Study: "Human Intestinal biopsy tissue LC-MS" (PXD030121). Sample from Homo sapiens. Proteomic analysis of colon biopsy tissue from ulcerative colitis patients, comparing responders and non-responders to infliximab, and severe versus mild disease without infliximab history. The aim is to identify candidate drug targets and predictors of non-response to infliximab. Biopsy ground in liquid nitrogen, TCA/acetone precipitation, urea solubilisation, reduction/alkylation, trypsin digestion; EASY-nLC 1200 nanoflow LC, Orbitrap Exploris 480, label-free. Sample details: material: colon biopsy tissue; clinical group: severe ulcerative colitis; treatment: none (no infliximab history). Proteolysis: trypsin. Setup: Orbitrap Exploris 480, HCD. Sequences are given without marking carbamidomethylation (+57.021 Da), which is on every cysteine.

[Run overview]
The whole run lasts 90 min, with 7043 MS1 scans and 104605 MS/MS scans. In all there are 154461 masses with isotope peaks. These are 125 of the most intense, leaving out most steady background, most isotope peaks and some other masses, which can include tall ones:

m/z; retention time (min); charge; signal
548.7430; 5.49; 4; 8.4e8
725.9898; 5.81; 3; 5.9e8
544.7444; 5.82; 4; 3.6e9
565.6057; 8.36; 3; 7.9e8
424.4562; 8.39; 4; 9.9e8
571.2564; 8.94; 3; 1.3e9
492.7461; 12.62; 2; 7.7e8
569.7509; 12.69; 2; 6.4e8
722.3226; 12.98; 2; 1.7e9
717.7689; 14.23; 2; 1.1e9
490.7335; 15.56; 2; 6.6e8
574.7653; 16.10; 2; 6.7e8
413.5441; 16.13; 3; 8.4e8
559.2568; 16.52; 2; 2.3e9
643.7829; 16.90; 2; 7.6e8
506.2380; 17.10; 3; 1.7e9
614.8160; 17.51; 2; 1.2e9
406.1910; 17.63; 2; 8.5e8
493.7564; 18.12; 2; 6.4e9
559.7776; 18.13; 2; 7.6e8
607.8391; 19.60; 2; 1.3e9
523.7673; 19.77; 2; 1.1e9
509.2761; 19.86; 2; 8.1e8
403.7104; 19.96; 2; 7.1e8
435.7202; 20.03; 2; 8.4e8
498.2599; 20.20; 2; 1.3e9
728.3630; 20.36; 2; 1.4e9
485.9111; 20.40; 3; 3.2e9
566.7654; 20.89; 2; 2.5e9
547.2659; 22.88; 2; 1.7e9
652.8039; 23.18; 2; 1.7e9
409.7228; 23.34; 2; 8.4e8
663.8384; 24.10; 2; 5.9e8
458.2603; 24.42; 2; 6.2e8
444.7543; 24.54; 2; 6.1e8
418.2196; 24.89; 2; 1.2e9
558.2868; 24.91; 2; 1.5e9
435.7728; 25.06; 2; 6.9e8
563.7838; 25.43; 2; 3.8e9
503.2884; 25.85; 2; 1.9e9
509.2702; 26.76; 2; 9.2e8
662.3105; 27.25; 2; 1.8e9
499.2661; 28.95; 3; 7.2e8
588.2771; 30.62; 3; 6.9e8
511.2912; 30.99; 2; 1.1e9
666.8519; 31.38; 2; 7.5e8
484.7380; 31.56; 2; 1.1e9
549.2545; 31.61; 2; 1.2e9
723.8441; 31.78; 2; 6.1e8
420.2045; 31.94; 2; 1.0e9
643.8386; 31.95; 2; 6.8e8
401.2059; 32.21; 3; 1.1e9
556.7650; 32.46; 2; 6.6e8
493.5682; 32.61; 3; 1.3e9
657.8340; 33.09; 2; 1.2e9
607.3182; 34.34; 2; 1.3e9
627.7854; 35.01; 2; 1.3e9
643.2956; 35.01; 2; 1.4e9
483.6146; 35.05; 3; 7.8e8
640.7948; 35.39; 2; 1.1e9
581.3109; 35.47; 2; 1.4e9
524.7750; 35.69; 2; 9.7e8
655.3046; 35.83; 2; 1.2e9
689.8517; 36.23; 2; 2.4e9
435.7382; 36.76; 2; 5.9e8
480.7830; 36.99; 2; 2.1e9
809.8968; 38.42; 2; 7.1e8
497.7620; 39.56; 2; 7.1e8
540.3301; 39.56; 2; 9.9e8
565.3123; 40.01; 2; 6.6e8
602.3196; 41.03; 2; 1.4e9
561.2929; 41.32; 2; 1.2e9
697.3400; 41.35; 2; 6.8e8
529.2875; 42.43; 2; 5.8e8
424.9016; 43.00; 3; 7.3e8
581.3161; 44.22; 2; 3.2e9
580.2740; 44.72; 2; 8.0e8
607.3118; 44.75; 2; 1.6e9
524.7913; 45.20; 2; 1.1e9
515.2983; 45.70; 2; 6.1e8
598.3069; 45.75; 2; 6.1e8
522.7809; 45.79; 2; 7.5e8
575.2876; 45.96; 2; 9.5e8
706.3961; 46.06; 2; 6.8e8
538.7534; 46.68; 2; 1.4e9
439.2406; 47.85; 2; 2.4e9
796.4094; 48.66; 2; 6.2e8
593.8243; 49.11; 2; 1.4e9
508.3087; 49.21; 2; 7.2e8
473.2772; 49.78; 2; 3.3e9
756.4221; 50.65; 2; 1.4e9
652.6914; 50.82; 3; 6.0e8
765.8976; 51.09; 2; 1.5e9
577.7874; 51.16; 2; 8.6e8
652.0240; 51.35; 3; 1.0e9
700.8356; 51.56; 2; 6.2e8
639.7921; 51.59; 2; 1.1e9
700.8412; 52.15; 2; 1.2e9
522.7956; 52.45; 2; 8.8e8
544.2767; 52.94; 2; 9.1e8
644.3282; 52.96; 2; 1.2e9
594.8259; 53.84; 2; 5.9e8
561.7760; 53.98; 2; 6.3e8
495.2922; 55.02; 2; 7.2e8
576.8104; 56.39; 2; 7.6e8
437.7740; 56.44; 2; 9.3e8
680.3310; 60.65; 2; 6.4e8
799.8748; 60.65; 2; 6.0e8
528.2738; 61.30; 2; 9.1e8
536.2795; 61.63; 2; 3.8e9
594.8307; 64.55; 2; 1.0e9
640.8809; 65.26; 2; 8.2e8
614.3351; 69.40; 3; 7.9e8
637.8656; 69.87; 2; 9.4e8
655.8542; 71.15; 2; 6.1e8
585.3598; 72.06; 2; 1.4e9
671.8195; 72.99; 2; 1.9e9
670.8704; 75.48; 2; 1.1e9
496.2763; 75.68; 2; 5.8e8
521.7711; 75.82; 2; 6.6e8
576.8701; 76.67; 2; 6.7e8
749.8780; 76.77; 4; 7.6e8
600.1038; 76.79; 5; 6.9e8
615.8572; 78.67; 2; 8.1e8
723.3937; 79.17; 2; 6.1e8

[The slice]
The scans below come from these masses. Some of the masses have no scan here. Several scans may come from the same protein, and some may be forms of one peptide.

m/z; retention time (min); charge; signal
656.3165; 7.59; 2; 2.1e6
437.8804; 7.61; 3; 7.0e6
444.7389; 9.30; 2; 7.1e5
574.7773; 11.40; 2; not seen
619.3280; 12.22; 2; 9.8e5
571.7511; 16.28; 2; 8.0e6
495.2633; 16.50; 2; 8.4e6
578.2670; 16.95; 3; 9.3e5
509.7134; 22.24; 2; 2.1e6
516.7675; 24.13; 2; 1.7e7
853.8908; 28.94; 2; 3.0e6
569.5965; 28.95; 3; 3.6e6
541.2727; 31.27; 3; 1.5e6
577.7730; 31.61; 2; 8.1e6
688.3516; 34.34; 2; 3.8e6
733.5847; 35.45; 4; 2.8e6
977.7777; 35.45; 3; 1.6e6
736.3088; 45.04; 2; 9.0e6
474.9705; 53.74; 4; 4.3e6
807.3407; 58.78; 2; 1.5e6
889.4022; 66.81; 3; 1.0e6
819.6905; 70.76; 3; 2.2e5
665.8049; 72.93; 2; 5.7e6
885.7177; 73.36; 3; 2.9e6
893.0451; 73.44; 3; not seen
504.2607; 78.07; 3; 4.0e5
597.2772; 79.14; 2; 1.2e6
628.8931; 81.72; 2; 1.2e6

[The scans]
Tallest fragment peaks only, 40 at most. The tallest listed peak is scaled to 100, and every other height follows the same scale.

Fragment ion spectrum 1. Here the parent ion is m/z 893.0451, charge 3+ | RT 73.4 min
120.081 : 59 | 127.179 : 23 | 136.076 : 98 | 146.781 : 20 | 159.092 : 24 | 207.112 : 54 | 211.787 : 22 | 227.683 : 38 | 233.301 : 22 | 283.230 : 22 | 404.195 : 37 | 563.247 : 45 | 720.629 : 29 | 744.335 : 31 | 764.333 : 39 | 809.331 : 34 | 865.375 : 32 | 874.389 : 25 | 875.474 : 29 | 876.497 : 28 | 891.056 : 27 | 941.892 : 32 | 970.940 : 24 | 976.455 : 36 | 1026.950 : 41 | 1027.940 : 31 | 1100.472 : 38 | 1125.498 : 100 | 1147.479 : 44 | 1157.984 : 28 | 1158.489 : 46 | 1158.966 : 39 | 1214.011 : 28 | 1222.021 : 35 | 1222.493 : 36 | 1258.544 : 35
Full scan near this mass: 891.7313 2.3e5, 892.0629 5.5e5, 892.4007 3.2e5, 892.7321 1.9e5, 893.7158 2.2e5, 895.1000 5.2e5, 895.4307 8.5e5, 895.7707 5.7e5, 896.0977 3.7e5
Marked peaks:
* 1125.498 = y_10
* 136.076 = imm. Y
* 120.081 = imm. F
* 207.112 = a_2
* 1158.489 = y_20++ M+1
* 563.247 = y_10++
* 1026.950 = y_18++
* 764.333 = y_7
* 1100.472 = y_19++
* 404.195 = y_3
* 1222.021 = y_21++
* 865.375 = y_8
* 941.892 = y_16++
* 1157.984 = y_20++
Sequence: YAQDFGLVEEACFPYTGTDSPCK plus a sodium ion in place of a proton (+21.982 Da), site not determined
How sure: low, 40%
Could also be: other [low, 60%]
Protein: Dipeptidyl peptidase 1 (CTSC, P53634), if the peptide is right

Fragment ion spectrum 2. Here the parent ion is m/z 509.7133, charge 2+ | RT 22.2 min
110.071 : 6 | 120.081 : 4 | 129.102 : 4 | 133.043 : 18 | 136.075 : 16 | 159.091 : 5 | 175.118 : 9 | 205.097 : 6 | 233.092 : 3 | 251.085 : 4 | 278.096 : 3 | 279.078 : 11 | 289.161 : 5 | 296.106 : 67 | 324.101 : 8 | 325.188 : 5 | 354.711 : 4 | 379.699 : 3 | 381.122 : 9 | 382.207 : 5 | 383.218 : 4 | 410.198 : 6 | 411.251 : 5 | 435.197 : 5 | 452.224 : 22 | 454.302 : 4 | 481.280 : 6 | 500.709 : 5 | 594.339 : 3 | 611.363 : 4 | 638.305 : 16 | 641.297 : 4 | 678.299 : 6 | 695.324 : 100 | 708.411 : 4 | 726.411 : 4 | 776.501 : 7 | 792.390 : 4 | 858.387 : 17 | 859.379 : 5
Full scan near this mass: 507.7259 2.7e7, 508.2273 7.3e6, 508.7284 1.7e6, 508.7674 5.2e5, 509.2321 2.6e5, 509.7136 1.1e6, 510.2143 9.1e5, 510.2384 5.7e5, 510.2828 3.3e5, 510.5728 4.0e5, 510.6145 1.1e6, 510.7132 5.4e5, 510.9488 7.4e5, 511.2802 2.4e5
Marked peaks:
* 695.324 = y_5
* 296.106 = a_2
* 452.224 = y_3
* 133.043 = a_1
* 858.387 = y_6
* 638.305 = y_4
* 136.075 = imm. Y
* 381.122 = b_3
* 175.118 = y_1
* 324.101 = b_2
* 678.299 = y_5-NH3
* 289.161 = y_2
* 159.091 = imm. W
* 435.197 = y_3-NH3
* 500.709 = prec-H2O++
Sequence: CYGWYNR
How sure: very high, 99%
Protein: Immunoglobulin alpha Fc receptor (FCAR, P24071)

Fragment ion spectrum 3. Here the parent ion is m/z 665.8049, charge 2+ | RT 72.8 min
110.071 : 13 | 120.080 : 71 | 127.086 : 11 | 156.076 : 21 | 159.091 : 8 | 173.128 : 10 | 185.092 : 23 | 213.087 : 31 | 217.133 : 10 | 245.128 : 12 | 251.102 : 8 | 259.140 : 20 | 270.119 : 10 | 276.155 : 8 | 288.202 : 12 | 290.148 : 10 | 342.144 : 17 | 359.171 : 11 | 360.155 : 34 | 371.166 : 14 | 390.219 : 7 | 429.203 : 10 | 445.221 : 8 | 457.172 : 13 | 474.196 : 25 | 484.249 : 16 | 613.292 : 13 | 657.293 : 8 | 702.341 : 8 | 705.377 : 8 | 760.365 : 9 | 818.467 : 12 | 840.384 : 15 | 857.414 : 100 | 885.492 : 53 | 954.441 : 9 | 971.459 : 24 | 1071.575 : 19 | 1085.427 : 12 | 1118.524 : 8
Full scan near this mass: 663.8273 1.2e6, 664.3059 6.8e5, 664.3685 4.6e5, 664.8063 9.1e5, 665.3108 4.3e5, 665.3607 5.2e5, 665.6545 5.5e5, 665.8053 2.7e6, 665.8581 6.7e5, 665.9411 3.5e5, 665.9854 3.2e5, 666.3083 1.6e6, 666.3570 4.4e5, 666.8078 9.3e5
Marked peaks:
* 857.414 = y_7
* 120.080 = imm. F
* 360.155 = b_3
* 213.087 = b_2
* 474.196 = b_4
* 971.459 = y_8
* 185.092 = a_2
* 156.076 = y_1
* 342.144 = b_3-H2O
* 484.249 = y_4
* 840.384 = y_7-NH3
* 371.166 = y_3
* 613.292 = y_5
* 110.071 = imm. H
* 457.172 = b_4-NH3
* 245.128 = int PF
* 359.171 = int PFN
* 270.119 = y_2
* 217.133 = int PF-CO
* 954.441 = y_8-NH3
* 760.365 = y_6
* 657.293 = prec-NH3++
* 1118.524 = y_9
* 702.341 = int PFELTN
Sequence: DPFNPFELTNH
How sure: very high, 99%
Protein: Dipeptidyl peptidase 1 (CTSC, P53634)

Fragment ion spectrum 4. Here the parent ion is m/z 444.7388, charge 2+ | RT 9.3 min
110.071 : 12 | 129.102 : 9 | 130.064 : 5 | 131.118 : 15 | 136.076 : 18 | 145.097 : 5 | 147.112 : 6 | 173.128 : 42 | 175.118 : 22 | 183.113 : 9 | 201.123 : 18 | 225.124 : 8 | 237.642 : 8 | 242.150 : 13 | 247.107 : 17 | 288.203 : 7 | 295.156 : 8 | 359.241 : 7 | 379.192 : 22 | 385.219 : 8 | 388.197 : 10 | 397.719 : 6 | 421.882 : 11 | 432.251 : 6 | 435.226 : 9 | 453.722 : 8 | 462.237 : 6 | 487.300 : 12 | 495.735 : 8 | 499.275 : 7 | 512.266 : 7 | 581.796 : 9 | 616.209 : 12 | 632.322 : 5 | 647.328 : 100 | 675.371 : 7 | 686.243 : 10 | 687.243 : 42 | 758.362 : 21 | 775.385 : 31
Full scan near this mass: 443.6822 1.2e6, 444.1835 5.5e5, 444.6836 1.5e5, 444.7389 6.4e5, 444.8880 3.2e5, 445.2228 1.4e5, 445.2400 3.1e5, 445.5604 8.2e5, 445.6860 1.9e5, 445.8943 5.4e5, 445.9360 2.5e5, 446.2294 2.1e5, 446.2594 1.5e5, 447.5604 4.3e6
Marked peaks:
* 647.328 = y_5
* 775.385 = y_6
* 175.118 = y_1
* 758.362 = y_6-NH3
* 242.150 = b_2
* 487.300 = y_4
* 388.197 = y_6++
* 225.124 = b_2-NH3
* 359.241 = y_3
* 288.203 = y_2
Sequence: IQCQAIR
How sure: very high, 99%
Protein: Immunoglobulin alpha Fc receptor (FCAR, P24071)

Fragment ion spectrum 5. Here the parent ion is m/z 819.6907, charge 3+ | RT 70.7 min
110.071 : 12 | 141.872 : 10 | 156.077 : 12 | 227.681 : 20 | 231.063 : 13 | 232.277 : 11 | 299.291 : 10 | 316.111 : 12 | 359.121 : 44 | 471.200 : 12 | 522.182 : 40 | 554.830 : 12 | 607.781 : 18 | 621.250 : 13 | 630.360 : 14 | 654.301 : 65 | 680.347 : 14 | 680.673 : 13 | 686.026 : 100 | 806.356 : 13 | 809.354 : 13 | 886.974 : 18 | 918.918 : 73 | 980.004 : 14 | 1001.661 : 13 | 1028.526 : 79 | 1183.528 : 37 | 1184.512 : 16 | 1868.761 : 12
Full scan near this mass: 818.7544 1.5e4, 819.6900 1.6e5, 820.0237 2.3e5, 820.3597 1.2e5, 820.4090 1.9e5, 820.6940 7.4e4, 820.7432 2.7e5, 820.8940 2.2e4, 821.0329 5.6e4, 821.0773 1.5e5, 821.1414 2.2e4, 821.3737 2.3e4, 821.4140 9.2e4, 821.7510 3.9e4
Marked peaks:
* 918.918 = y_15++
* 654.301 = y_5
* 359.121 = b_3
* 522.182 = b_4
* 806.356 = y_13++
* 621.250 = b_5
* 231.063 = b_2
* 156.077 = y_1
* 110.071 = imm. H
* 316.111 = y_2
Sequence: DDQYVPQCDDLGHFIPLQCH
How sure: high, 90%
Protein: Nidogen-2 (NID2, Q14112)

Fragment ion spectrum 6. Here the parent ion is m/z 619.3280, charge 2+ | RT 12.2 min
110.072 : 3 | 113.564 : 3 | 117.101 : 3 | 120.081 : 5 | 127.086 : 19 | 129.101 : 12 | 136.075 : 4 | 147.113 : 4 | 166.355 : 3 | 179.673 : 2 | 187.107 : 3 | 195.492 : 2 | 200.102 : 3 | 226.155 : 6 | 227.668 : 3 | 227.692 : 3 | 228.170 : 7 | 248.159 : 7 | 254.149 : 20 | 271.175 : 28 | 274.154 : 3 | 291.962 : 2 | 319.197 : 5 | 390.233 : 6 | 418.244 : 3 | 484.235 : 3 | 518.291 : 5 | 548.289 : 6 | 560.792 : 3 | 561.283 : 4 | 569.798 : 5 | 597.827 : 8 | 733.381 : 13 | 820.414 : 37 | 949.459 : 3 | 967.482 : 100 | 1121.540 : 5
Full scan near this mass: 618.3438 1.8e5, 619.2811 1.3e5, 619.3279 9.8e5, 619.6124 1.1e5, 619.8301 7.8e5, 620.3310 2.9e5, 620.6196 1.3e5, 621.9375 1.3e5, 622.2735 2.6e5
Marked peaks:
* 967.482 = y_9
* 820.414 = y_8
* 271.175 = b_2
* 254.149 = b_2-NH3
* 733.381 = y_7
* 129.101 = y_1-H2O
* 248.159 = y_2
* 390.233 = y_4
* 569.798 = y_10++
* 518.291 = y_5
* 120.081 = imm. F
* 319.197 = y_3
* 561.283 = y_10-NH3++
* 147.113 = y_1
* 418.244 = b_3
* 560.792 = y_10-H2O++
* 200.102 = int QA
Sequence: VK[+43.0058]FSSQQAATK
How sure: high, 90%
Protein: PC4 and SFRS1-interacting protein (PSIP1, O75475)

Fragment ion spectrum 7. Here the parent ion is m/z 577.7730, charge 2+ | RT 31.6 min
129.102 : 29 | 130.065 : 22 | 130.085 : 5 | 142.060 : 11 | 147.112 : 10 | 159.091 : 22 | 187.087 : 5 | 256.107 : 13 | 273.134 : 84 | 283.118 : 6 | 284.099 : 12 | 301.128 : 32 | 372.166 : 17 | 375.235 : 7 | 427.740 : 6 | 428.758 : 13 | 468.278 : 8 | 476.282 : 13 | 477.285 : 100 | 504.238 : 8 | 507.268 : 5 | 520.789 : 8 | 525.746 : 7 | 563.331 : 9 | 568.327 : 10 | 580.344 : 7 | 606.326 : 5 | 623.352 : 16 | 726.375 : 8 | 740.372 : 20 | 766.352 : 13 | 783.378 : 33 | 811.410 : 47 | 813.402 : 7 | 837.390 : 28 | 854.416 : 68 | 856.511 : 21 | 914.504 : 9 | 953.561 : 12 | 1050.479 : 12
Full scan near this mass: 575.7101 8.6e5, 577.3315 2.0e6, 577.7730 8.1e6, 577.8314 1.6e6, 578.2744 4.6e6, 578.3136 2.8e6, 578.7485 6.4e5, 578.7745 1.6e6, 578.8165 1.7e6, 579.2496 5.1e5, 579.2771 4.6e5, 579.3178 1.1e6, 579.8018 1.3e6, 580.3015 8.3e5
Marked peaks:
* 273.134 = a_2
* 854.416 = y_7
* 783.378 = y_6
* 301.128 = b_2
* 129.102 = y_1-H2O
* 837.390 = y_7-NH3
* 159.091 = imm. W
* 372.166 = b_3
* 623.352 = y_5
* 766.352 = y_6-NH3
* 476.282 = y_4
* 284.099 = b_2-NH3
* 147.112 = y_1
* 375.235 = y_3
* 283.118 = b_2-H2O
* 606.326 = y_5-NH3
* 130.085 = y_1-NH3
Sequence: NWACFTGK[+43.0058]K
How sure: high, 90%
Protein: Dipeptidyl peptidase 1 (CTSC, P53634)

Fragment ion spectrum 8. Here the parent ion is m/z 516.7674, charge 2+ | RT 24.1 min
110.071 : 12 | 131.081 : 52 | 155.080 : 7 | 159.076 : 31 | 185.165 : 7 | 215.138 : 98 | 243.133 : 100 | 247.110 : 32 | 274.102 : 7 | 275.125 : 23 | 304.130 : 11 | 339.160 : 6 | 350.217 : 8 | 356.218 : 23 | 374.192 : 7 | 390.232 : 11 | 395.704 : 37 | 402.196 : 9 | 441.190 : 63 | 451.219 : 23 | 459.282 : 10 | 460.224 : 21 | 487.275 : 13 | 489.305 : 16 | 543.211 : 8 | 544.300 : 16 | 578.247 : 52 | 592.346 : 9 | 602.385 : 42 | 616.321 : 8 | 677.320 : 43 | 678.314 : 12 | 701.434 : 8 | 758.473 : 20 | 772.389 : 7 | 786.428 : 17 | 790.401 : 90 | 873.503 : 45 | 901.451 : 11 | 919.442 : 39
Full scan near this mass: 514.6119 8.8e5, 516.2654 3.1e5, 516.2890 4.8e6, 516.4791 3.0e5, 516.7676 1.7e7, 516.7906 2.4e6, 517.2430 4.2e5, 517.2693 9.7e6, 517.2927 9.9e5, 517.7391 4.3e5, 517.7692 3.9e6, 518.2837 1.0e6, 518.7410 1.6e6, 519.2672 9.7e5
Marked peaks:
* 243.133 = b_2
* 215.138 = a_2
* 790.401 = y_7
* 441.190 = y_4
* 578.247 = y_5
* 677.320 = y_6
* 919.442 = y_8
* 395.704 = y_7++
* 247.110 = y_2
* 356.218 = b_3
* 451.219 = y_8-H2O++
* 275.125 = int HH
* 460.224 = y_8++
* 786.428 = b_7
* 487.275 = int LVHH
* 110.071 = imm. H
* 304.130 = y_3
* 592.346 = b_5
* 350.217 = int LVH
* 155.080 = int GP
* 374.192 = int VHH
* 339.160 = y_6++
Sequence: LELVHHGPM
How sure: very high, 99%
Protein: Dipeptidyl peptidase 1 (CTSC, P53634)

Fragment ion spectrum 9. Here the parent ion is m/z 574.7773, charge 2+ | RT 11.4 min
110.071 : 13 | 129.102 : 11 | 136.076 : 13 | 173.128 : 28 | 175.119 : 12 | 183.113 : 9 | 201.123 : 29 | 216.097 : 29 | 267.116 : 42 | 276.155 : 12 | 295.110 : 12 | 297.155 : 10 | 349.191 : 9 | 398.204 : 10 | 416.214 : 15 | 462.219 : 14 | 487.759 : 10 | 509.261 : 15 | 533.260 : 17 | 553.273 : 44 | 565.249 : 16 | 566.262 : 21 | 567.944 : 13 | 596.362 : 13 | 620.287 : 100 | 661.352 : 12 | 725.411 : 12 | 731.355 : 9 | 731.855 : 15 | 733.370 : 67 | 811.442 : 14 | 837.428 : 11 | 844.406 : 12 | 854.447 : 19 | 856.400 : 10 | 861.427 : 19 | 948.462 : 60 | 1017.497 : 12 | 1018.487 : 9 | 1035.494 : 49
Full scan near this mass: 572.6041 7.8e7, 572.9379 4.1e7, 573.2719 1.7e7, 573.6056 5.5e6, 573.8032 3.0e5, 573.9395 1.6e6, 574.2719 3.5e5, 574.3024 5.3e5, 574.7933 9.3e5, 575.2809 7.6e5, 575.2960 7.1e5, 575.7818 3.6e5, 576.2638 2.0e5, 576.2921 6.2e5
Marked peaks:
* 267.116 = a_2
* 566.262 = prec-NH3++
* 854.447 = y_6
* 509.261 = y_7++
* 136.076 = imm. Y
* 596.362 = y_4
* 110.071 = imm. H
* 175.119 = y_1
* 295.110 = b_2
* 725.411 = y_5
* 1017.497 = y_7
* 837.428 = y_6-NH3
Sequence: MYEEHLK[+43.0058]R
How sure: high, 85%
Could also be: other [very low, 15%]
Protein: Enhancer of rudimentary homolog (ERH, P84090)

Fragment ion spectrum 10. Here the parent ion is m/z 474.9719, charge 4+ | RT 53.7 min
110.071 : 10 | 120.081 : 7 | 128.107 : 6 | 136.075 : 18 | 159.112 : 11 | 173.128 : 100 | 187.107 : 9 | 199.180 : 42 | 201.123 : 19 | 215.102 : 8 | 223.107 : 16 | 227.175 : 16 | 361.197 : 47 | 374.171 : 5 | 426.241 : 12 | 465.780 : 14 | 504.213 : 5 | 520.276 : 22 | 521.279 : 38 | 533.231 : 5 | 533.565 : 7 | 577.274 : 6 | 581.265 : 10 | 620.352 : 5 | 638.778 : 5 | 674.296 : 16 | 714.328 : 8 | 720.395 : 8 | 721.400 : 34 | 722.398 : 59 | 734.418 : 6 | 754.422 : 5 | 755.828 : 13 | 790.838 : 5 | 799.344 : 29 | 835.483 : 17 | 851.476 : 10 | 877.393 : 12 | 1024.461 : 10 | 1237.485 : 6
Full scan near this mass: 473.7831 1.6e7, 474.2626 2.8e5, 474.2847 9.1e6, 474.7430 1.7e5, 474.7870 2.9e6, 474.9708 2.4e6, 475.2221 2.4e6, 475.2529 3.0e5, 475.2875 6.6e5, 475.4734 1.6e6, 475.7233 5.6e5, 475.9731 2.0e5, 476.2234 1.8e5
Marked peaks:
* 173.128 = a_2
* 361.197 = y_2
* 799.344 = y_12++
* 201.123 = b_2
* 136.075 = imm. Y
* 674.296 = y_10++
* 755.828 = y_11++
* 877.393 = y_6
* 159.112 = int VS-CO
* 1024.461 = y_7
* 110.071 = imm. H
* 581.265 = y_8++
* 187.107 = int VS
* 714.328 = y_5
* 120.081 = imm. F
* 533.565 = y_12+++ M+1
* 577.274 = y_4
* 533.231 = y_12+++
* 638.778 = y_9++
Sequence: SIVSYADHFYHTDWR
How sure: very high, 99%
Protein: Nidogen-2 (NID2, Q14112)

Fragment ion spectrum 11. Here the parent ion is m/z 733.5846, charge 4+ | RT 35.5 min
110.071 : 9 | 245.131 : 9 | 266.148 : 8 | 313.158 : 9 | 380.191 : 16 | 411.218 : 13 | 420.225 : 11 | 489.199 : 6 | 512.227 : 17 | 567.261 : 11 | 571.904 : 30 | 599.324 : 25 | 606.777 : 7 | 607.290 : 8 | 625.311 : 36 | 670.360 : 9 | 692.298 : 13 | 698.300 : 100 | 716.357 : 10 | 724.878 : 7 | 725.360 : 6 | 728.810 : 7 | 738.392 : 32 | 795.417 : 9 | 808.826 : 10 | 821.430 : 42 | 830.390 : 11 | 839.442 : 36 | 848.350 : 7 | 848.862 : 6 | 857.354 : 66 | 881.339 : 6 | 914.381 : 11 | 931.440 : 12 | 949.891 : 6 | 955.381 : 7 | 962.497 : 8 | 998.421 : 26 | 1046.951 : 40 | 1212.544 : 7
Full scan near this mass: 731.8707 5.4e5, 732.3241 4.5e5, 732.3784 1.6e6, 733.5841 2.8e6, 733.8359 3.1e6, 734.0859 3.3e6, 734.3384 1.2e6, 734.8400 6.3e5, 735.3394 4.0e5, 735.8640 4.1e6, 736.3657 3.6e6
Marked peaks:
* 698.300 = y_20+++
* 857.354 = y_16++
* 821.430 = b_7-H2O
* 1046.951 = y_20++
* 839.442 = b_7
* 625.311 = b_5
* 738.392 = b_6
* 571.904 = y_16+++
* 998.421 = y_19++
* 599.324 = y_6
* 512.227 = b_4
* 380.191 = int PPAN
* 411.218 = b_7-H2O++
* 931.440 = y_9
* 420.225 = b_7++
* 914.381 = y_17++
* 830.390 = y_8
* 808.826 = y_15++
* 670.360 = y_7
* 313.158 = b_5++
* 110.071 = imm. H
* 266.148 = int PPA
* 606.777 = y_12++
* 848.350 = y_16-H2O++
* 1212.544 = y_12
* 728.810 = y_14++
* 949.891 = y_18++
Sequence: HTCILITPPANPCEDGSHTCAPAGQAR
How sure: very high, 99%
Protein: Nidogen-2 (NID2, Q14112)

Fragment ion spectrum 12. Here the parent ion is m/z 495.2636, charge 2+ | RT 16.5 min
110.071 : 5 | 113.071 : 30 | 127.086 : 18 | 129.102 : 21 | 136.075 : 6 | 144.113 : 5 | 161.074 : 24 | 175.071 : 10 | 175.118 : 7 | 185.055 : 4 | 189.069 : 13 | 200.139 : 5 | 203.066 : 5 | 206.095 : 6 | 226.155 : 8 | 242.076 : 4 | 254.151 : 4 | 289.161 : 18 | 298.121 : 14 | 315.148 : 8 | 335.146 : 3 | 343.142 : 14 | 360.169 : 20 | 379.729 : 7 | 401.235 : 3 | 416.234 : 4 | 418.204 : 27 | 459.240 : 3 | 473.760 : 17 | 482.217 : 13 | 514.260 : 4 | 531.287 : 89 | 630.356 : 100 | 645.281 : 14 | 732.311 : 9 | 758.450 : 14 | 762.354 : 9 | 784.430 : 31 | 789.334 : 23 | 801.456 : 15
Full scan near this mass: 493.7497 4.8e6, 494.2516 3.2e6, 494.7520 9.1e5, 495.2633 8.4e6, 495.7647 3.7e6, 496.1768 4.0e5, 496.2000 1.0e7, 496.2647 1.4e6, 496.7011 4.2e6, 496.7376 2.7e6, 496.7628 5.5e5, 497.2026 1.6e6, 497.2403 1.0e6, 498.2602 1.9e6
Marked peaks:
* 630.356 = y_5
* 531.287 = y_4
* 784.430 = y_6-NH3
* 418.204 = y_3
* 161.074 = a_2
* 360.169 = b_3
* 289.161 = y_2
* 801.456 = y_6
* 343.142 = b_3-NH3
* 189.069 = b_2
* 175.118 = y_1
* 514.260 = y_4-NH3
* 459.240 = b_4
* 401.235 = y_6++
Sequence: GMK[+43.0058]VIENR
How sure: high, 85%
Could also be: other [very low, 15%]
Protein: Tropomyosin alpha-4 chain (TPM4, P67936) (or a close relative)

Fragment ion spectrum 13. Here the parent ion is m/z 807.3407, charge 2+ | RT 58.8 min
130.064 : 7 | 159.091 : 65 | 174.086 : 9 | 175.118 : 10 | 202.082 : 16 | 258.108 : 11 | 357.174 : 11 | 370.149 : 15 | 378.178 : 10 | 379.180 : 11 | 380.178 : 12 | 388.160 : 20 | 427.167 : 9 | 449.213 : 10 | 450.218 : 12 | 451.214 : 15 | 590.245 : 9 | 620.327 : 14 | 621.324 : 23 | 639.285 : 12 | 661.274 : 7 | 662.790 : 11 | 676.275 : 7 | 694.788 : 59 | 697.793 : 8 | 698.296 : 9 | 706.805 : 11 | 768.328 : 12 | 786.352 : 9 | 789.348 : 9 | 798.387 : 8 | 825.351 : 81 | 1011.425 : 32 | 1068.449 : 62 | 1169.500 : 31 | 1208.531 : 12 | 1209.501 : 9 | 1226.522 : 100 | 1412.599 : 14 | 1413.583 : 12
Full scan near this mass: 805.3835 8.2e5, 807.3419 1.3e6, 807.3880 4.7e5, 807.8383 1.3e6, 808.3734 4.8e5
Marked peaks:
* 1226.522 = y_11
* 825.351 = y_7
* 159.091 = imm. W
* 1068.449 = y_9
* 1011.425 = y_8
* 1169.500 = y_10
* 388.160 = b_3
* 202.082 = b_2
* 370.149 = b_3-H2O
* 1412.599 = y_12
* 768.328 = y_6
* 639.285 = y_5
* 706.805 = y_12++
* 175.118 = y_1
* 174.086 = a_2
* 427.167 = b_4-H2O
* 698.296 = y_12-NH3++
* 1209.501 = y_11-NH3
* 697.793 = y_12-H2O++
Sequence: NSWGTGWGEN[-17.0265]GYFR
How sure: moderate, 70%
Could also be: other [very low, 30%]
Protein: Dipeptidyl peptidase 1 (CTSC, P53634), if the peptide is right

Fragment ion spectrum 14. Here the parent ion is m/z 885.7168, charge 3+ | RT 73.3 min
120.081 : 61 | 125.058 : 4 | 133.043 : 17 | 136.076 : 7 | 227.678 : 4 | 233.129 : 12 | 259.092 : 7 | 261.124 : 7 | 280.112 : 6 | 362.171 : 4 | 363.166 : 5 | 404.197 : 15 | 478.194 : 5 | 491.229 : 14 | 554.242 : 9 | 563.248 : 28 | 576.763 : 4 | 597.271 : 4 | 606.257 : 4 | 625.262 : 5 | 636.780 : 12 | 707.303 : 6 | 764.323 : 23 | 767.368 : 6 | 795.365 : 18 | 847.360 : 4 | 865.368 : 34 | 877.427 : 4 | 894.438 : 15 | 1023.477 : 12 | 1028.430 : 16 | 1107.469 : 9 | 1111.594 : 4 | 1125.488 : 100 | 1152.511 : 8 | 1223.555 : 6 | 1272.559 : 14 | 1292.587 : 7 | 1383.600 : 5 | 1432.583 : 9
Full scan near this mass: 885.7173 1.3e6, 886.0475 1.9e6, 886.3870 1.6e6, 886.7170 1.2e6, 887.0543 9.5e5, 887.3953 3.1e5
Marked peaks:
* 1125.488 = y_10
* 120.081 = imm. F
* 865.368 = y_8
* 563.248 = y_10++
* 764.323 = y_7
* 795.365 = b_7
* 133.043 = imm. C(cam)
* 1028.430 = y_9
* 404.197 = y_3
* 894.438 = b_8
* 1272.559 = y_11
* 491.229 = y_4
* 636.780 = y_11++
* 233.129 = int PY-CO
* 1023.477 = b_9
* 1107.469 = y_10-H2O
* 554.242 = y_10-H2O++
* 1432.583 = y_12
* 1152.511 = b_10
* 259.092 = int EE
* 136.076 = imm. Y
* 261.124 = int PY
* 767.368 = a_7
* 1223.555 = b_11
* 707.303 = y_6
* 625.262 = b_5
* 478.194 = b_4
* 1383.600 = b_12
* 363.166 = b_3
* 597.271 = a_5
* 362.171 = int PYT
* 847.360 = y_8-H2O
* 606.257 = y_5
Sequence: YAQDFGLVEEACFPYTGTDSPCK
How sure: very high, 99%
Protein: Dipeptidyl peptidase 1 (CTSC, P53634)

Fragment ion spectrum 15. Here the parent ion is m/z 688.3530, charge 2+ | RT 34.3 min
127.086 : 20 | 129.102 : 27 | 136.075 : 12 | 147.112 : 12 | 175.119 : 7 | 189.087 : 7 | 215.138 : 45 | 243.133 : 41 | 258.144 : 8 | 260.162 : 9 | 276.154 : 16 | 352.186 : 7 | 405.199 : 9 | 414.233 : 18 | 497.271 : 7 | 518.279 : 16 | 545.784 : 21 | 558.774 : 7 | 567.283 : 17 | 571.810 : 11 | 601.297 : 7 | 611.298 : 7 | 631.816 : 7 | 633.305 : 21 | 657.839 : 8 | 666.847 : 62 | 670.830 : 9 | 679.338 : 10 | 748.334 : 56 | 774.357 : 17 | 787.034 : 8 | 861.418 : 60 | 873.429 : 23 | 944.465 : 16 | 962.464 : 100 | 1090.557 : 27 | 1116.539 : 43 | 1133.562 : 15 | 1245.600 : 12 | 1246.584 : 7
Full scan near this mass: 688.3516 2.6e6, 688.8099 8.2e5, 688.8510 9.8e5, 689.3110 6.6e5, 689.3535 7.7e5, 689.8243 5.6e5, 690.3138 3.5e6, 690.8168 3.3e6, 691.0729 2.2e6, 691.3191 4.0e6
Marked peaks:
* 962.464 = y_8
* 861.418 = y_7
* 748.334 = y_6
* 215.138 = a_2
* 1116.539 = y_9-NH3
* 243.133 = b_2
* 129.102 = y_1-H2O
* 633.305 = y_5
* 414.233 = b_3
* 567.283 = y_9++
* 518.279 = y_4
* 276.154 = y_2
* 1133.562 = y_9
* 147.112 = y_1
* 679.338 = prec-H2O++
* 405.199 = y_3
* 258.144 = y_2-H2O
* 558.774 = y_9-NH3++
* 497.271 = b_4-H2O
Sequence: LEK[+43.0058]TIDDLEEK
How sure: high, 90%
Protein: Tropomyosin alpha-4 chain (TPM4, P67936)

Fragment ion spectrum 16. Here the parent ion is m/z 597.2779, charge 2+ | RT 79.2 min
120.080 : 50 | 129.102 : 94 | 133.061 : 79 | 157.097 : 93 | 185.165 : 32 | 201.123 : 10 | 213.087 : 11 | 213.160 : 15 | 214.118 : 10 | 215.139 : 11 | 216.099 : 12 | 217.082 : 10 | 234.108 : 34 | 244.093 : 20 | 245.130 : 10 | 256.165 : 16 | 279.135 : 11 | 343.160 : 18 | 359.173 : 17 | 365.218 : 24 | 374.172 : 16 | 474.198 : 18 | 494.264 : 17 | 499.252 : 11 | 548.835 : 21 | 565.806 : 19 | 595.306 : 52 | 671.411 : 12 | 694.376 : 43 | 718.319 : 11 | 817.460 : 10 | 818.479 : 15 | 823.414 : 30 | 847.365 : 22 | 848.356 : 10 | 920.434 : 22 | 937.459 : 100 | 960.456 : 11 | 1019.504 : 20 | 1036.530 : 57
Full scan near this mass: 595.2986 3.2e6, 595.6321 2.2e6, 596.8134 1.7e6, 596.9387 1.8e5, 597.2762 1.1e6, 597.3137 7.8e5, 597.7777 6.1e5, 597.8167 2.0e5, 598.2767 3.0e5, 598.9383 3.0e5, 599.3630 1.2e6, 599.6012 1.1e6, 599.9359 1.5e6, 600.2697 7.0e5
Against scan 3, this peptide measures about 137.05 Da lighter. Recurring here: that scan's b_2 and b_4. Moved by the same mass: that scan's y_2 to 133.061 (y_1 here), y_3 to 234.108 (y_2 here).
Marked peaks:
* 133.061 = y_1
* 120.080 = imm. F
* 234.108 = y_2
* 847.365 = b_7
* 474.198 = b_4
* 359.173 = int PFN
* 374.172 = int PFE
* 216.099 = y_2-H2O
* 213.087 = b_2
* 718.319 = b_6
* 217.082 = y_2-NH3
Sequence: DPFNPFELTN
How sure: very high, 99%
Protein: Dipeptidyl peptidase 1 (CTSC, P53634)

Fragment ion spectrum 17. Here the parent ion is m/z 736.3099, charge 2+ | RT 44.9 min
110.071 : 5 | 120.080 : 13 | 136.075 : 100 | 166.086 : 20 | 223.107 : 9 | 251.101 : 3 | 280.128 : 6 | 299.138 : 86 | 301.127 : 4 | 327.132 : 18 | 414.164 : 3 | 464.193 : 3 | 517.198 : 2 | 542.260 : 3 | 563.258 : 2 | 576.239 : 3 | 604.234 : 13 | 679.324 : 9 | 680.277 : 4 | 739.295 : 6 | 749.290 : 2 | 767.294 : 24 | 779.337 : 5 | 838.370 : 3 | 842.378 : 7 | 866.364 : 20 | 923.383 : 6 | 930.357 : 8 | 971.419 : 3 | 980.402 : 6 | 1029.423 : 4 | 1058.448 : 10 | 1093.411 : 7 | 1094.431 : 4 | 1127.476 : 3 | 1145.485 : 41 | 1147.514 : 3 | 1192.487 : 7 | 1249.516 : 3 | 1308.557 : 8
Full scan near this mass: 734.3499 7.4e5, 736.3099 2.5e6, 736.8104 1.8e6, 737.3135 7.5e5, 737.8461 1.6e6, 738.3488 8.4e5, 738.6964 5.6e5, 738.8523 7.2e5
Marked peaks:
* 136.075 = imm. Y
* 299.138 = a_2
* 1145.485 = y_10
* 166.086 = y_1
* 327.132 = b_2
* 120.080 = imm. F
* 1058.448 = y_9
* 223.107 = y_2
* 679.324 = y_6
* 1308.557 = y_11
* 930.357 = b_7
* 1192.487 = b_9
* 1093.411 = b_8
* 842.378 = y_7
* 280.128 = y_3
* 110.071 = imm. H
* 301.127 = int YH
* 414.164 = b_3
* 971.419 = y_8
* 1127.476 = y_10-H2O
* 464.193 = int YHY
* 1249.516 = b_10
* 251.101 = int YS
* 542.260 = y_5
* 563.258 = int YHYV
* 517.198 = int SEYH
Sequence: YYSSEYHYVGGF
How sure: very high, 99%
Protein: Dipeptidyl peptidase 1 (CTSC, P53634)

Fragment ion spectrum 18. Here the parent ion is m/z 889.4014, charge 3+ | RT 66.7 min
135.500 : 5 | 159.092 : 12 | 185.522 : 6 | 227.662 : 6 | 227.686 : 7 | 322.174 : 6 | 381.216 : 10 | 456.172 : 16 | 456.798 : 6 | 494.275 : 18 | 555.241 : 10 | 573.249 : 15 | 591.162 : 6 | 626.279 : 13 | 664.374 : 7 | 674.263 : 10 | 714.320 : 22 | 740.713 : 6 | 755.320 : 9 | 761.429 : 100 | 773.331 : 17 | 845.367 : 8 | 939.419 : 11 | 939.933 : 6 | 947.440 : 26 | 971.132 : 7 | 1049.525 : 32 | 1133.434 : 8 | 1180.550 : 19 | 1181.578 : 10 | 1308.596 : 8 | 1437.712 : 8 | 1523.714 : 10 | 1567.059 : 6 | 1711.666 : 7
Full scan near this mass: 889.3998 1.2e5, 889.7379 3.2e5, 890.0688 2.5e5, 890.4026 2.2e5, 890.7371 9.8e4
Marked peaks:
* 761.429 = y_7
* 1049.525 = y_9
* 947.440 = y_16++
* 714.320 = int PSWSQQ
* 1180.550 = y_10
* 494.275 = y_4
* 773.331 = b_8
* 456.172 = b_5-H2O
* 573.249 = b_6
* 626.279 = b_7-H2O
* 159.092 = imm. W
* 939.419 = b_10-H2O
* 1523.714 = y_13
* 381.216 = y_7++
* 555.241 = b_6-H2O
* 755.320 = b_8-H2O
* 1308.596 = y_11
* 664.374 = y_6
Sequence: EASADVAEPSWSQQMCQPGLTFAR
How sure: high, 90%
Protein: Immunoglobulin alpha Fc receptor (FCAR, P24071)

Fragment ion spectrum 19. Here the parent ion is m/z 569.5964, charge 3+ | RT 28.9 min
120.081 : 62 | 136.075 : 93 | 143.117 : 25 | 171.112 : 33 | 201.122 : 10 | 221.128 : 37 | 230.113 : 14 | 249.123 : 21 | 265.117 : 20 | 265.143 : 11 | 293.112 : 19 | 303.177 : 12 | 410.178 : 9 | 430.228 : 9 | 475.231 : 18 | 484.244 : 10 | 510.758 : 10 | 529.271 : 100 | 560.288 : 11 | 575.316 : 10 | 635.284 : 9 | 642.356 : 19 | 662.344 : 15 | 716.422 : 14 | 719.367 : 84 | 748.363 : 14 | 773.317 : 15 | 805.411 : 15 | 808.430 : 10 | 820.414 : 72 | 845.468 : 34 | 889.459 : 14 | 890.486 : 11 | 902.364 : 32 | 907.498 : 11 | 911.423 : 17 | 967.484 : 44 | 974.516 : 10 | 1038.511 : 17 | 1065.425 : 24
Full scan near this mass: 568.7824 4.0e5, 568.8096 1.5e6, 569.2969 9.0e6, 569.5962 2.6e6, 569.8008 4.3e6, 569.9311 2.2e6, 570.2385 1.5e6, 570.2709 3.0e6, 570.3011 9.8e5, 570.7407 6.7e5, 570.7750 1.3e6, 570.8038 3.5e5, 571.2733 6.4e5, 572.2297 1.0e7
Marked peaks:
* 529.271 = y_4
* 136.075 = imm. Y
* 120.081 = imm. F
* 902.364 = b_8
* 1065.425 = b_9
* 642.356 = y_5
* 773.317 = b_7
* 805.411 = y_6
* 303.177 = y_2
* 265.143 = y_4++
* 410.178 = b_4
Sequence: HSGQFTDEYLPEQR
How sure: high, 90%
Protein: Nidogen-2 (NID2, Q14112)

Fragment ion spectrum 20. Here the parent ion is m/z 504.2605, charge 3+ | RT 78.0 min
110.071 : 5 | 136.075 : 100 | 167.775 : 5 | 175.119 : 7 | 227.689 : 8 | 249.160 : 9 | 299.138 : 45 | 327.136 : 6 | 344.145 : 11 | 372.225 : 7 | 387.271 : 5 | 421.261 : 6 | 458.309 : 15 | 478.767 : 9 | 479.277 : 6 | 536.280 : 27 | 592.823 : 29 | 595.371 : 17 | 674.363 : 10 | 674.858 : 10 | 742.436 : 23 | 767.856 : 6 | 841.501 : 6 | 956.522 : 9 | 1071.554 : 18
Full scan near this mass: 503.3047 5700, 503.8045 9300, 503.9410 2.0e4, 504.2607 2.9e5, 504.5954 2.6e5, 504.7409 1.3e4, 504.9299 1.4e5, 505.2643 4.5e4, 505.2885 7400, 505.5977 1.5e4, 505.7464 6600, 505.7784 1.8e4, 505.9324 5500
Marked peaks:
* 136.075 = imm. Y
* 299.138 = a_2
* 592.823 = y_10++
* 536.280 = y_9++
* 742.436 = y_6
* 1071.554 = y_9
* 595.371 = y_5
* 458.309 = y_4
* 344.145 = int IDD
* 674.363 = y_11++
* 956.522 = y_8
* 478.767 = y_8++
* 175.119 = y_1
* 327.136 = b_2
* 421.261 = y_7++
* 841.501 = y_7
* 110.071 = imm. H
* 387.271 = y_3
Sequence: YYIDDVFHALVR
How sure: very high, 99%
Protein: GTP-binding protein Rit1 (RIT1, Q92963)

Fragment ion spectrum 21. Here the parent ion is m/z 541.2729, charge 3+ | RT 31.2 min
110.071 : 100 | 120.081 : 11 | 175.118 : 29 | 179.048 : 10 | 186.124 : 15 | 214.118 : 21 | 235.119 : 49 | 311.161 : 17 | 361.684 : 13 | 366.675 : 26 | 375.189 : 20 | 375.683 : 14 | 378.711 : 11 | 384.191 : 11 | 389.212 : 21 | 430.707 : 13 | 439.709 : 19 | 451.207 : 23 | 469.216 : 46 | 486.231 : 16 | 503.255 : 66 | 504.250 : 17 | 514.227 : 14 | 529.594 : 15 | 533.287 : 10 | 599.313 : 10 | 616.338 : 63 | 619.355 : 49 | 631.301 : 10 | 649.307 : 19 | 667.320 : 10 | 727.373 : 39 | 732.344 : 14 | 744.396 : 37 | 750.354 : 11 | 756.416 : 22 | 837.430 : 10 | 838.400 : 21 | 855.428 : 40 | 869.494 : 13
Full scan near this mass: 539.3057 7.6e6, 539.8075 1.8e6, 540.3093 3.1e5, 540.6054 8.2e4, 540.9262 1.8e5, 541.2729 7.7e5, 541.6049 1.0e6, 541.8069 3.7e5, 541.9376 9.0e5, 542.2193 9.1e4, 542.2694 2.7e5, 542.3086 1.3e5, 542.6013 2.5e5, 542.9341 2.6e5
Marked peaks:
* 110.071 = imm. H
* 503.255 = y_4
* 616.338 = y_5
* 235.119 = b_2
* 469.216 = b_4
* 855.428 = y_7-NH3
* 727.373 = y_6-NH3
* 744.396 = y_6
* 175.118 = y_1
* 366.675 = b_7-H2O++
* 451.207 = b_4-H2O
* 214.118 = int NV
* 389.212 = y_3
* 649.307 = b_6-H2O
* 439.709 = b_8++
* 486.231 = y_4-NH3
* 186.124 = int NV-CO
* 732.344 = b_7-H2O
* 375.683 = b_7++
* 430.707 = b_8-H2O++
* 750.354 = b_7
* 120.081 = imm. F
* 667.320 = b_6
* 599.313 = y_5-NH3
Sequence: HPSFPTT[-18.0106]QQLNVDR
How sure: low, 45%
Could also be: HPSFPT[-18.0106]TQQLNVDR [low, 45%]; other [very low, 10%]
Localization is not certain.
Protein: Nidogen-2 (NID2, Q14112)

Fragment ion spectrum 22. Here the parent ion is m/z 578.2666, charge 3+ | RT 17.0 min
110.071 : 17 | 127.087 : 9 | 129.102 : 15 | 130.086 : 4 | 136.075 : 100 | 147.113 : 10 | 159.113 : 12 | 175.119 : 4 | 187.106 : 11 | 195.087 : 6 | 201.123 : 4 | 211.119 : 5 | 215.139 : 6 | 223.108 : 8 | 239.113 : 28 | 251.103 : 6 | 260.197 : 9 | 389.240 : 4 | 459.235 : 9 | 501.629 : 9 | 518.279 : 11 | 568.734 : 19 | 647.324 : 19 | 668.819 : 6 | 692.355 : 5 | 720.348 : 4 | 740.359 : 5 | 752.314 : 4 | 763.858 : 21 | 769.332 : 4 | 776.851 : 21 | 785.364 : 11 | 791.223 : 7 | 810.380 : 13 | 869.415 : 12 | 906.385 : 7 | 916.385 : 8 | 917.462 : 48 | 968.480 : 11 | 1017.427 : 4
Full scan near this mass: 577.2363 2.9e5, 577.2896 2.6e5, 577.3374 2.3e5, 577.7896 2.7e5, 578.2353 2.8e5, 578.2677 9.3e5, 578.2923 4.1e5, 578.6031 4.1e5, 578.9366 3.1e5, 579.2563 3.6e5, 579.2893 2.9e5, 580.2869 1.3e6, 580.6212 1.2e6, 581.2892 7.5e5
Marked peaks:
* 136.075 = imm. Y
* 776.851 = y_12-NH3++
* 647.324 = y_5
* 129.102 = y_1-H2O
* 810.380 = y_6
* 785.364 = y_12++
* 518.279 = y_4
* 147.113 = y_1
* 260.197 = y_2
* 223.108 = a_2
* 906.385 = b_7-NH3
* 668.819 = y_10-NH3++
* 251.103 = b_2
* 130.086 = y_1-NH3
* 752.314 = b_6
* 389.240 = y_3
Sequence: YSEKEDK[+43.0058]YEEEIK
How sure: high, 85%
Could also be: other [very low, 15%]
Protein: Tropomyosin alpha-4 chain (TPM4, P67936)

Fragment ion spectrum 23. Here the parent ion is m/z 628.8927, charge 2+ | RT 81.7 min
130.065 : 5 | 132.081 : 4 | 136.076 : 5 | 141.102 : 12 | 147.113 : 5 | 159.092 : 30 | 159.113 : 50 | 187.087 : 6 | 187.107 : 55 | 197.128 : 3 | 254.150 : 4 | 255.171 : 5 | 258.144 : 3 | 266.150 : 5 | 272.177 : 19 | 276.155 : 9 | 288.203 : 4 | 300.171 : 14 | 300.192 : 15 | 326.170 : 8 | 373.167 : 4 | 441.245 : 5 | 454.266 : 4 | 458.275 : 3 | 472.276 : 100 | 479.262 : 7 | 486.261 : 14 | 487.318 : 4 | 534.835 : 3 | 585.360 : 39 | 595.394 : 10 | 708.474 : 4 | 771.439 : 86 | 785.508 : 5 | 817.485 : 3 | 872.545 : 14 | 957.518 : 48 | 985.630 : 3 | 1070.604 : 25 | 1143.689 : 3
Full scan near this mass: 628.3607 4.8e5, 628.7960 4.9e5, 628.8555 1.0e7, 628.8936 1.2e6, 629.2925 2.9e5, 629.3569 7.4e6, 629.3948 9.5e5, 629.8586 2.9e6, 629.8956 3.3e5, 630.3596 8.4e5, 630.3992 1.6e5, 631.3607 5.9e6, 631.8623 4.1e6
Marked peaks:
* 472.276 = b_5
* 872.545 = y_8
* 785.508 = y_7
* 147.113 = y_1
* 254.150 = b_3-H2O
* 454.266 = b_5-H2O
* 534.835 = y_10-H2O++
* 1143.689 = y_11
* 985.630 = y_9
Sequence: LGTLSALDILIK
How sure: very high, 99%
Protein: Cullin-associated NEDD8-dissociated protein 1 (CAND1, Q86VP6)
Further peaks fit a co-eluting peptide: SVLWWLPVEK (2+, m/z 628.86): b_2 187.107, y_2 276.155, b_3 300.192, y_5 585.360, y_6 771.439, y_7 957.518, y_8 1070.604

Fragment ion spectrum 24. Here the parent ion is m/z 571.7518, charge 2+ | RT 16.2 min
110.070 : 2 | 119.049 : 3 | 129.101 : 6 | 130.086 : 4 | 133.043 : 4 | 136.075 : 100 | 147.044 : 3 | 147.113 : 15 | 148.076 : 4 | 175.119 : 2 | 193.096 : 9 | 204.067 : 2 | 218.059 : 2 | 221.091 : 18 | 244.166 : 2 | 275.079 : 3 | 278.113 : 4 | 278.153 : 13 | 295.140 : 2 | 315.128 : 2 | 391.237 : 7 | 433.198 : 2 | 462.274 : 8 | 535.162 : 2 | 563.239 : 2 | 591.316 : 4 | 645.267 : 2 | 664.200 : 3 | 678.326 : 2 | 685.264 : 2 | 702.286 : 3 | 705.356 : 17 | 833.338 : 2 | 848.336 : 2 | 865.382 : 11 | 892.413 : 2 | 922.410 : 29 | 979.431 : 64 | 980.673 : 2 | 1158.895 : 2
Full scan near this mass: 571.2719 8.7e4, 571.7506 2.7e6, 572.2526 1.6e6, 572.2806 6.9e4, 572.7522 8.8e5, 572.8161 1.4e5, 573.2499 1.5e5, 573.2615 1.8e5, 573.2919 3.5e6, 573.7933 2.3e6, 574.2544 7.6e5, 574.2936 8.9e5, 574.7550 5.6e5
Marked peaks:
* 136.075 = imm. Y
* 979.431 = y_9
* 922.410 = y_8
* 221.091 = b_2
* 705.356 = y_6
* 147.113 = y_1
* 278.153 = y_2
* 865.382 = y_7
* 193.096 = a_2
* 462.274 = y_4
* 391.237 = y_3
* 129.101 = y_1-H2O
* 591.316 = y_5
* 278.113 = b_3
* 130.086 = y_1-NH3
* 133.043 = imm. C(cam)
* 275.079 = int CN
* 664.200 = b_6-NH3
* 563.239 = prec-NH3++
* 315.128 = int NEA
* 218.059 = int GC
* 433.198 = y_7++
* 535.162 = b_5-NH3
Sequence: YGGCNEALMK
How sure: very high, 99%
Protein: Dipeptidyl peptidase 1 (CTSC, P53634)

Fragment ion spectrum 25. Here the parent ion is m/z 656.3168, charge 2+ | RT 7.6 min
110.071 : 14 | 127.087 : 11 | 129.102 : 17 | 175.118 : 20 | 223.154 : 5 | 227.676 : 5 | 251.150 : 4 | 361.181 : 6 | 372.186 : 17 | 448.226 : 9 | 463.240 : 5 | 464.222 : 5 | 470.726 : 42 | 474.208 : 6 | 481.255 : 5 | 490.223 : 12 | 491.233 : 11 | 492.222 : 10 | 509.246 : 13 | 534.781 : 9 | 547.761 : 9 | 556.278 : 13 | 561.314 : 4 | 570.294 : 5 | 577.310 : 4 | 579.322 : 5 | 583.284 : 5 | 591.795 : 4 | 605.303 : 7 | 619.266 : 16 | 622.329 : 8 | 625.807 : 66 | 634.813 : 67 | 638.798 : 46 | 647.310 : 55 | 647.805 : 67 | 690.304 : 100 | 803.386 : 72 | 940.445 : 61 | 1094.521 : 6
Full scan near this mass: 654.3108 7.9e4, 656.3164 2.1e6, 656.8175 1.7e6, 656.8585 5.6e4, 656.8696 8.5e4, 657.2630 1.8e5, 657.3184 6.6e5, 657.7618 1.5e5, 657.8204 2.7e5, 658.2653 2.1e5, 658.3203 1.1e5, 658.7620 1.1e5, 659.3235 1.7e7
Marked peaks:
* 690.304 = y_6
* 803.386 = y_7
* 647.805 = prec-NH3++
* 940.445 = y_8
* 647.310 = prec-H2O++
* 470.726 = y_8++
* 175.118 = y_1
* 372.186 = b_3
* 619.266 = y_5
* 110.071 = imm. H
* 509.246 = b_4
* 556.278 = y_9++
* 490.223 = y_4
* 491.233 = b_4-H2O
* 492.222 = b_4-NH3
* 547.761 = y_9-NH3++
* 622.329 = b_5
* 605.303 = b_5-NH3
* 361.181 = y_3
* 1094.521 = y_9-NH3
* 223.154 = int HI-CO
* 583.284 = y_10-NH3++
* 251.150 = int HI
* 591.795 = y_10++
Sequence: EAK[+43.0058]HIAEEADR
How sure: high, 90%
Protein: Tropomyosin alpha-4 chain (TPM4, P67936) (or a close relative)

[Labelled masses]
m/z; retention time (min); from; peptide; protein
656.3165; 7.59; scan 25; EAK[+43.0058]HIAEEADR; TPM4 (or a close relative)
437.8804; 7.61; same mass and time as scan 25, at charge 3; EAK[+43.0058]HIAEEADR; TPM4 (or a close relative)
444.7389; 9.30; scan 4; IQCQAIR; FCAR
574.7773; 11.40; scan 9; MYEEHLK[+43.0058]R; ERH
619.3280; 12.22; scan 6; VK[+43.0058]FSSQQAATK; PSIP1
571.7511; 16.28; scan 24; YGGCNEALMK; CTSC
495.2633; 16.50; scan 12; GMK[+43.0058]VIENR; TPM4 (or a close relative)
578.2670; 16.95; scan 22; YSEKEDK[+43.0058]YEEEIK; TPM4
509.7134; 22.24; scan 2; CYGWYNR; FCAR
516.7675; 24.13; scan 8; LELVHHGPM; CTSC
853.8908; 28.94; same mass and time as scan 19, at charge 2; HSGQFTDEYLPEQR; NID2
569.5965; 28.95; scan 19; HSGQFTDEYLPEQR; NID2
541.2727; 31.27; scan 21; HPSFPTT[-18.0106]QQLNVDR (site uncertain); NID2
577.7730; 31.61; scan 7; NWACFTGK[+43.0058]K; CTSC
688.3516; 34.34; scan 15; LEK[+43.0058]TIDDLEEK; TPM4
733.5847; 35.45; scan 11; HTCILITPPANPCEDGSHTCAPAGQAR; NID2
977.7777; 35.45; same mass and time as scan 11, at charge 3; HTCILITPPANPCEDGSHTCAPAGQAR; NID2
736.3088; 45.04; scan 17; YYSSEYHYVGGF; CTSC
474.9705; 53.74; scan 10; SIVSYADHFYHTDWR; NID2
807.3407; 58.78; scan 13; NSWGTGWGEN[-17.0265]GYFR (uncertain); CTSC, if the peptide is right
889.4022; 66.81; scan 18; EASADVAEPSWSQQMCQPGLTFAR; FCAR
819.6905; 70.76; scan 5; DDQYVPQCDDLGHFIPLQCH; NID2
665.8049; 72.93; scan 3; DPFNPFELTNH; CTSC
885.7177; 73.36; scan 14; YAQDFGLVEEACFPYTGTDSPCK; CTSC
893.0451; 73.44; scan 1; YAQDFGLVEEACFPYTGTDSPCK with a sodium ion in place of a proton (+21.982 Da) (unlocalised) (only a guess); CTSC, if the peptide is right
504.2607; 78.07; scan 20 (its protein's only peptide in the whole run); YYIDDVFHALVR; RIT1 (rests on one peptide)
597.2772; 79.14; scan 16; DPFNPFELTN; CTSC
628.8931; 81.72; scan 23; LGTLSALDILIK; CAND1

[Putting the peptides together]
- Scans 2, 4 and 18: 3 peptides of Immunoglobulin alpha Fc receptor (FCAR, P24071). These scans cover residues 47-53, 193-199 and 258-281 of its 287 residues.
- Scans 3, 7, 8, 14, 16, 17 and 24: 7 peptides of Dipeptidyl peptidase 1 (CTSC, P53634). These scans cover residues 133-141, 310-332, 340-370 and 395-405 of its 463 residues. Scans 1 and 13 may belong here too.
- Scans 5, 10, 11, 19 and 21: 5 peptides of Nidogen-2 (NID2, Q14112). These scans cover residues 715-728, 840-866, 1036-1055, 1320-1334 and 1344-1357 of its 1375 residues.
- Scans 12, 15, 22 and 25: 4 peptides of Tropomyosin alpha-4 chain (TPM4, P67936). These scans cover residues 90-97, 114-124, 178-190 and 213-223 of its 248 residues. 2 of the peptides could also come from a close relative.